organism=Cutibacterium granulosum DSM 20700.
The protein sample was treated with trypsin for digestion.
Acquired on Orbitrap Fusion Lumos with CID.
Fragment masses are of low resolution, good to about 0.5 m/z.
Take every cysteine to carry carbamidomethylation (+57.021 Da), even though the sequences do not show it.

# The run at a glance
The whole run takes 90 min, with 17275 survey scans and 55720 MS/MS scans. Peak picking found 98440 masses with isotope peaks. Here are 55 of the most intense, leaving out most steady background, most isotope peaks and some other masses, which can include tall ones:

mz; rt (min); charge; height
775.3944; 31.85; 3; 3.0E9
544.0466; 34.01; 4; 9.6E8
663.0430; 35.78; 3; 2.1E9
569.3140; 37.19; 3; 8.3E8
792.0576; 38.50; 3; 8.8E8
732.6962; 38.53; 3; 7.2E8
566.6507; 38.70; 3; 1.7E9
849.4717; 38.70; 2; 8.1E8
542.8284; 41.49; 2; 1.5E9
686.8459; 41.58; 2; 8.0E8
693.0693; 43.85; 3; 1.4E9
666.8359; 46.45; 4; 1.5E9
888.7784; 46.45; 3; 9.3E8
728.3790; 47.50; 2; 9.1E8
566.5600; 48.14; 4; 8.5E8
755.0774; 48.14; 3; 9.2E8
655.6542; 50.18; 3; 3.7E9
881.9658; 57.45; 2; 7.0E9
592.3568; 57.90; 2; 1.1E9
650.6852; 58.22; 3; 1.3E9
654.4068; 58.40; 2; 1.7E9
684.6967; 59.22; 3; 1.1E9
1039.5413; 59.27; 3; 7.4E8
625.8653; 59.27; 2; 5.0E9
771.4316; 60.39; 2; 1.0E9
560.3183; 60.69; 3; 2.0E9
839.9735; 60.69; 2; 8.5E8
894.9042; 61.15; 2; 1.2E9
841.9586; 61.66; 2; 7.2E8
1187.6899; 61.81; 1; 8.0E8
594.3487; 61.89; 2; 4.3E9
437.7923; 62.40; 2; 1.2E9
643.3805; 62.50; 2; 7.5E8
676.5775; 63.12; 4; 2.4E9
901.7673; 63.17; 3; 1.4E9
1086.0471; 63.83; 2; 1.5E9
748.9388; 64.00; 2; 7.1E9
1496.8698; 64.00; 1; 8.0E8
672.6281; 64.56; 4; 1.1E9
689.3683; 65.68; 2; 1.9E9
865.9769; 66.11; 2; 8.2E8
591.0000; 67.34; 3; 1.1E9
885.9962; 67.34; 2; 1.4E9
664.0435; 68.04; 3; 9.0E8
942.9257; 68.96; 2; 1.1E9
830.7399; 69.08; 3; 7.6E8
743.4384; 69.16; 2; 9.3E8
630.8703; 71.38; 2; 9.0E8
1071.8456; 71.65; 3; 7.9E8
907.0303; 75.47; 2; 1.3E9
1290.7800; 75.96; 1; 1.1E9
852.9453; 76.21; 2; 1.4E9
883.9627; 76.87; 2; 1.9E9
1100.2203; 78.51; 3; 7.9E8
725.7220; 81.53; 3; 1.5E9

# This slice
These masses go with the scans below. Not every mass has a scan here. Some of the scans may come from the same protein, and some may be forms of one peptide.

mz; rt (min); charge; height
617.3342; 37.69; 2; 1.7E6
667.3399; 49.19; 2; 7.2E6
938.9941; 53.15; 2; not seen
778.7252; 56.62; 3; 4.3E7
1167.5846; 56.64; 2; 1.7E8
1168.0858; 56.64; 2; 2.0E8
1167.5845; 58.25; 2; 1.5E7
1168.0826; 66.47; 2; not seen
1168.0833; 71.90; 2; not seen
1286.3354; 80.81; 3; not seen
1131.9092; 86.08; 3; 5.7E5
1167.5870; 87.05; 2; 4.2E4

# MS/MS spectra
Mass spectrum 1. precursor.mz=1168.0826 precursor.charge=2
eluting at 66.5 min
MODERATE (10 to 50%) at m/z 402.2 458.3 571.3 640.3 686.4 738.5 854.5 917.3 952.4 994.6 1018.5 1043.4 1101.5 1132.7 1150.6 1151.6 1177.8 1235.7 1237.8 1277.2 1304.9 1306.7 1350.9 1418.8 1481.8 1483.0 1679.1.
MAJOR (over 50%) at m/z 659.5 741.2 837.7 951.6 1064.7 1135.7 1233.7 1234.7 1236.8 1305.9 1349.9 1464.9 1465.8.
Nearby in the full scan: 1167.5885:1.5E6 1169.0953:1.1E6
Peptide: AEAEGAESTAIAGPIN[+0.9840]YTVTVGGR, probability 55% / none of these, probability 45%
Source protein: Oxaloacetate decarboxylase (H641_04583, U1FCV3), if the peptide is right
Matched peaks: 1177.8 y11; 1234.7 y12; 1305.9 y13; 1418.8 y14; 1132.7 y23++; 458.3 b5; 917.3 b10; 1101.5 b12; 571.3 y6-NH3; 640.3 b7-H2O; 1235.7 y12 isotope; 1306.7 y13 isotope

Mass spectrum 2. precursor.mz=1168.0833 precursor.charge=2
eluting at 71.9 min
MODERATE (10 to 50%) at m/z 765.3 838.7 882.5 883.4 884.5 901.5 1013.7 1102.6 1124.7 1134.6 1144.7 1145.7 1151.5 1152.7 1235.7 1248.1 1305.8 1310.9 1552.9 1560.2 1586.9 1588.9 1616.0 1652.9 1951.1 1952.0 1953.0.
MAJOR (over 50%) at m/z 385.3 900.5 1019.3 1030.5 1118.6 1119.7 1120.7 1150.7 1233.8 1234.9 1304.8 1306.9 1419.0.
Peptide: unassigned

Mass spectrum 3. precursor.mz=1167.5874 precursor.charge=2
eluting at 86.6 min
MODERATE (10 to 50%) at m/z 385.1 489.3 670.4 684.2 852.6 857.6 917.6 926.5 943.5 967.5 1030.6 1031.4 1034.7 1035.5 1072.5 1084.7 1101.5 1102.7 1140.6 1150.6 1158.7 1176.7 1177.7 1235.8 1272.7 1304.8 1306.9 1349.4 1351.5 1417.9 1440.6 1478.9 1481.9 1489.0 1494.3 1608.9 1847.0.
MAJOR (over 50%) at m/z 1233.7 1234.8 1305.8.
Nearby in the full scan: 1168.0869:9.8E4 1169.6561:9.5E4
Peptide: AEAEGAESTAIAGPINYTVTVGGR, probability 90%
Source protein: Oxaloacetate decarboxylase (H641_04583, U1FCV3)
Matched peaks: 489.3 y5; 852.6 y8; 1176.7 y11; 1233.7 y12; 1304.8 y13; 1417.9 y14; 1489.0 y15; 967.5 y20++; 917.6 b10; 1030.6 b11; 1101.5 b12; 1140.6 b13-H2O; 1102.7 b12 isotope; 1177.7 y11 isotope; 1234.8 y12 isotope

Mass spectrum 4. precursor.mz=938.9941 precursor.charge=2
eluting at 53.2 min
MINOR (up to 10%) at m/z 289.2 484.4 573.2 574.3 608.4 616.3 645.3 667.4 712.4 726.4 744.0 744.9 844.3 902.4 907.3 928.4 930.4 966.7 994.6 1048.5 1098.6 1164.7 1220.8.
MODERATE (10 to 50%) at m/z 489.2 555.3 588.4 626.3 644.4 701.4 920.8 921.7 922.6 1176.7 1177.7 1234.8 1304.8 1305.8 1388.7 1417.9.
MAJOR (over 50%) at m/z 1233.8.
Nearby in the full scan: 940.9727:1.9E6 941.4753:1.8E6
Against scan 3, this peptide measures about 457.19 Da lighter. Shared peaks include that scan's y5, y11, y12, y13 and y14. Shifted by that mass: scan 3's b11 to 573.2 (b6 here), b12 to 644.4 (b7 here).
Peptide: AESTAIAGPINYTVTVGGR, probability 99%
Source protein: Oxaloacetate decarboxylase (H641_04583, U1FCV3)
Matched peaks: 289.2 y3; 489.2 y5; 588.4 y6; 966.7 y9; 1176.7 y11; 1233.8 y12; 1304.8 y13; 1417.9 y14; 573.2 b6; 644.4 b7; 701.4 b8; 1388.7 b14; 608.4 y12-H2O++; 555.3 b6-H2O; 626.3 b7-H2O; 616.3 a7; 1177.7 y11 isotope; 1234.8 y12 isotope; 1305.8 y13 isotope

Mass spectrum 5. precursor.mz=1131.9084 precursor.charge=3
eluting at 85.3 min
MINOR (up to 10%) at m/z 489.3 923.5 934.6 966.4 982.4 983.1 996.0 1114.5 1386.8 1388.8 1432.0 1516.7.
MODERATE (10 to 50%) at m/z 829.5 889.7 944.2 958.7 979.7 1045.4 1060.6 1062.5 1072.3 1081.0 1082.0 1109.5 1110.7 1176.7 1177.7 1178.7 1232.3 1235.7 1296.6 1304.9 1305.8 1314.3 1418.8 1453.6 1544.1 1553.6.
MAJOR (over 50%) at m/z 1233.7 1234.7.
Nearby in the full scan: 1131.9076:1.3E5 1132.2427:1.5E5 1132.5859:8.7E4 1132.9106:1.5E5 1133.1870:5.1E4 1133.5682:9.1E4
Peptide: SVAMTEAQ[+0.9840]LKAEAEGAESTAIAGPINYTVTVGGR, probability 15% / SVAMTEAQLKAEAEGAESTAIAGPINYTVTVGGR at M+1, probability 15% / none of these, probability 70%
Source protein: Oxaloacetate decarboxylase (H641_04583, U1FCV3), if the peptide is right
Matched peaks (best match): 489.3 y5; 966.4 y9; 1176.7 y11; 1233.7 y12; 1304.9 y13; 1060.6 b10; 1045.4 b21++; 1081.0 b22++; 1109.5 b23++; 1453.6 b29++; 1553.6 b31++; 958.7 y20-H2O++; 1114.5 b11-NH3; 1072.3 b22-H2O++; 1177.7 y11 isotope; 1234.7 y12 isotope; 1305.8 y13 isotope

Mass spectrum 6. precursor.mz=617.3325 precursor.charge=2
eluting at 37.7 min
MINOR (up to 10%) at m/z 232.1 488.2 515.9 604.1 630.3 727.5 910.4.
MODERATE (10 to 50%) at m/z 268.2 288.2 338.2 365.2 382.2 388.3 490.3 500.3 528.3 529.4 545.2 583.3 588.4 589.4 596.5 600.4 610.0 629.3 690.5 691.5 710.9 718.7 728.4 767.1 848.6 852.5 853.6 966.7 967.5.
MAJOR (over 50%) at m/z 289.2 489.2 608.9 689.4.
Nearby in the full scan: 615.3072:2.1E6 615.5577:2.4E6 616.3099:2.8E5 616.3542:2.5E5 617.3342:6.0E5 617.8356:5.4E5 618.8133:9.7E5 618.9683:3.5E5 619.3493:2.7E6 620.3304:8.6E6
Compared with scan 4, this peptide measures about 643.32 Da lighter. The peaks in common include that scan's y3, y5, y6 and y9.
Peptide: GPINYTVTVGGR, probability 99%
Source protein: Oxaloacetate decarboxylase (H641_04583, U1FCV3)
Matched peaks: 232.1 y2; 289.2 y3; 388.3 y4; 489.2 y5; 588.4 y6; 689.4 y7; 852.5 y8; 966.7 y9; 268.2 b3; 382.2 b4; 545.2 b5; 365.2 b4-NH3; 528.3 b5-NH3; 629.3 b6-NH3; 727.5 b7-H2O; 728.4 b7-NH3; 490.3 y5 isotope; 589.4 y6 isotope; 630.3 b6-NH3 isotope; 690.5 y7 isotope; 967.5 y9 isotope

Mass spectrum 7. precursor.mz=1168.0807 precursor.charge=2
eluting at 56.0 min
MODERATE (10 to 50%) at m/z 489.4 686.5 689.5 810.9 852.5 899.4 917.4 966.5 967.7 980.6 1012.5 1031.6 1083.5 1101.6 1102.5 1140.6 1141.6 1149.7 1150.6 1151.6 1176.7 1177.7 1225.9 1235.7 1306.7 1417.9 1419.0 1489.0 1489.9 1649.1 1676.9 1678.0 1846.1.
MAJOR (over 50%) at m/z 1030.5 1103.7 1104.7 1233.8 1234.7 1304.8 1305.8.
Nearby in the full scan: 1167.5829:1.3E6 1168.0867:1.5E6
Peptide: AEAEGAESTAIAGPINYTVTVGGR at M+1, probability 85% / none of these, probability 15%
Source protein: Oxaloacetate decarboxylase (H641_04583, U1FCV3)
Matched peaks: 489.4 y5; 689.5 y7; 852.5 y8; 966.5 y9; 1176.7 y11; 1233.8 y12; 1304.8 y13; 1417.9 y14; 1489.0 y15; 1676.9 y17; 967.7 y20++; 917.4 b10; 1030.5 b11; 1101.6 b12; 1846.1 b19; 899.4 b10-H2O; 1012.5 b11-H2O; 1083.5 b12-H2O; 1140.6 b13-H2O; 1031.6 b11 isotope; 1102.5 b12 isotope; 1305.8 y13 isotope; 1419.0 y14 isotope; 1489.9 y15 isotope; 1678.0 y17 isotope

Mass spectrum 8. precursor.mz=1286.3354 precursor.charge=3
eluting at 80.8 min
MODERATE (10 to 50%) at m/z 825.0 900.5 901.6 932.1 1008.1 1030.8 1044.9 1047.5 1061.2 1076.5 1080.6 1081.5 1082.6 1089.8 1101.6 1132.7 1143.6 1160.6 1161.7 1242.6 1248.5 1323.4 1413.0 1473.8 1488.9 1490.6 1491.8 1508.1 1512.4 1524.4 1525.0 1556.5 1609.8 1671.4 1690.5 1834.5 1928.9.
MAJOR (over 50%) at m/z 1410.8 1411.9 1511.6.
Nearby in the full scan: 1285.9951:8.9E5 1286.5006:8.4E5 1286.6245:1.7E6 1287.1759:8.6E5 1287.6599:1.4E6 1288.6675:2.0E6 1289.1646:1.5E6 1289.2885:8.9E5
Peptide: not identified

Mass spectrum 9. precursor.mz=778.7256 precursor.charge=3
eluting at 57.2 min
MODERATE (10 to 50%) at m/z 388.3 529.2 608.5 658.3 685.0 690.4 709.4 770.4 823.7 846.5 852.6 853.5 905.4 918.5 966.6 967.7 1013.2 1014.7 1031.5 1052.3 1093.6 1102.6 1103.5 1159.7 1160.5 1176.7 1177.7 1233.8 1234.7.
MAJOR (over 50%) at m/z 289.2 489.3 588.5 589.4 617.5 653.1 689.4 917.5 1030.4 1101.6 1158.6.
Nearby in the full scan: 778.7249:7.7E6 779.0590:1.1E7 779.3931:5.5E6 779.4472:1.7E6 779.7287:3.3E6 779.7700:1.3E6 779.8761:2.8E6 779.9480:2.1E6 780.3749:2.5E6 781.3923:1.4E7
Same neutral mass as scan 3, in a different charge state, but 29 min earlier. Shared peaks include scan 3's b10, b11, b12, y5, y8, y11 and y12.
Peptide: AEAEGAESTAIAGPINYTVTVGGR, probability 99%
Source protein: Oxaloacetate decarboxylase (H641_04583, U1FCV3)
Matched peaks: 289.2 y3; 388.3 y4; 489.3 y5; 588.5 y6; 689.4 y7; 852.6 y8; 966.6 y9; 1176.7 y11; 1233.8 y12; 617.5 y12++; 653.1 y13++; 709.4 y14++; 529.2 b6; 658.3 b7; 846.5 b9; 917.5 b10; 1030.4 b11; 1101.6 b12; 1158.6 b13; 685.0 b15++; 823.7 b17++; 1052.3 b22++; 608.5 y12-H2O++; 1014.7 b21-H2O++; 690.4 y7 isotope; 853.5 y8 isotope; 918.5 b10 isotope; 1031.5 b11 isotope; 1102.6 b12 isotope; 1159.7 b13 isotope; 1177.7 y11 isotope; 1234.7 y12 isotope

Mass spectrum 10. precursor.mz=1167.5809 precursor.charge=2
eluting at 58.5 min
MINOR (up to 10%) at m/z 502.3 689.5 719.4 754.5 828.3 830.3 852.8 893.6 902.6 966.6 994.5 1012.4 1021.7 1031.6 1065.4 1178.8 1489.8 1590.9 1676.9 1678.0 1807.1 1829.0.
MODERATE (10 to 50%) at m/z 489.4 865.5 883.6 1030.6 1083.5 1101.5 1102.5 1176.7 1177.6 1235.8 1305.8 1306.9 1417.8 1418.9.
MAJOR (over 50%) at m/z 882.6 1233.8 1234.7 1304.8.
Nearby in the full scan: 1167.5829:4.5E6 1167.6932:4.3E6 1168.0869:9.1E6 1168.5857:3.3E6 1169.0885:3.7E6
The same neutral mass as scan 9, at another charge. Shared peaks include scan 9's b11, b12, y5, y7, y9, y11 and y12.
Peptide: AEAEGAESTAIAGPINYTVTVGGR, probability 90%
Source protein: Oxaloacetate decarboxylase (H641_04583, U1FCV3)
Matched peaks: 489.4 y5; 689.5 y7; 966.6 y9; 1176.7 y11; 1233.8 y12; 1304.8 y13; 1417.8 y14; 1676.9 y17; 1030.6 b11; 1101.5 b12; 828.3 b9-H2O; 1012.4 b11-H2O; 1083.5 b12-H2O; 1829.0 b19-NH3; 1031.6 b11 isotope; 1102.5 b12 isotope; 1234.7 y12 isotope; 1305.8 y13 isotope; 1678.0 y17 isotope

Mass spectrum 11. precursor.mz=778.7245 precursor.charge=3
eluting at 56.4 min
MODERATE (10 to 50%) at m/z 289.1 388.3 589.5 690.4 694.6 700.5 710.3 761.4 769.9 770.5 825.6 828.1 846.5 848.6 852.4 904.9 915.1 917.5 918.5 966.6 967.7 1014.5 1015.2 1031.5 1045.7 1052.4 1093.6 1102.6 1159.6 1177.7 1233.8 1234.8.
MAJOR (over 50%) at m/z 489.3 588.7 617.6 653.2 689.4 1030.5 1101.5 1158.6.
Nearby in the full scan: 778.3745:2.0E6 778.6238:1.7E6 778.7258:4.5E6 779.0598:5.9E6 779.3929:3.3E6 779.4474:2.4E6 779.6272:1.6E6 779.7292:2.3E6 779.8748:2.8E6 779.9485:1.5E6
The same precursor as scan 9. Recurring here: that scan's y4, y5, y7, y8, y9, y12, y12++ and y13++.
Peptide: AEAEGAESTAIAGPINYTVTVGGR, probability 99%
Source protein: Oxaloacetate decarboxylase (H641_04583, U1FCV3)
Matched peaks: 289.1 y3; 388.3 y4; 489.3 y5; 689.4 y7; 852.4 y8; 966.6 y9; 1233.8 y12; 617.6 y12++; 653.2 y13++; 846.5 b9; 917.5 b10; 1030.5 b11; 1101.5 b12; 1158.6 b13; 1052.4 b22++; 700.5 y14-H2O++; 1014.5 b21-H2O++; 690.4 y7 isotope; 918.5 b10 isotope; 1031.5 b11 isotope; 1102.6 b12 isotope

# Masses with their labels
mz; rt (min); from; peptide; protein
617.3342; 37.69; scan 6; GPINYTVTVGGR; Oxaloacetate decarboxylase (U1FCV3)
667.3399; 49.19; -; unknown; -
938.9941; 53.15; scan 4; AESTAIAGPINYTVTVGGR; Oxaloacetate decarboxylase (U1FCV3)
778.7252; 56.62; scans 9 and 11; AEAEGAESTAIAGPINYTVTVGGR; Oxaloacetate decarboxylase (U1FCV3)
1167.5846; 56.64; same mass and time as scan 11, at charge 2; AEAEGAESTAIAGPINYTVTVGGR; Oxaloacetate decarboxylase (U1FCV3)
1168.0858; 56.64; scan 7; AEAEGAESTAIAGPINYTVTVGGR at M+1; Oxaloacetate decarboxylase (U1FCV3)
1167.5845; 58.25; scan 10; AEAEGAESTAIAGPINYTVTVGGR; Oxaloacetate decarboxylase (U1FCV3)
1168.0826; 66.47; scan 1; AEAEGAESTAIAGPIN[+0.9840]YTVTVGGR (uncertain); Oxaloacetate decarboxylase (U1FCV3), if the peptide is right
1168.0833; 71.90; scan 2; unknown; -
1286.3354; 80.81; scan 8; unknown; -
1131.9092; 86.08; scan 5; SVAMTEAQ[+0.9840]LKAEAEGAESTAIAGPINYTVTVGGR (only a guess); Oxaloacetate decarboxylase (U1FCV3), if the peptide is right
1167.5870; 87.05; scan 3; AEAEGAESTAIAGPINYTVTVGGR; Oxaloacetate decarboxylase (U1FCV3)

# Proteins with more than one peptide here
- Scans 3, 4, 6, 7, 9, 10 and 11: 3 peptides of Oxaloacetate decarboxylase (H641_04583, U1FCV3). These scans cover residues 465-488 of its 497 residues. Scans 1 and 5 may belong here too.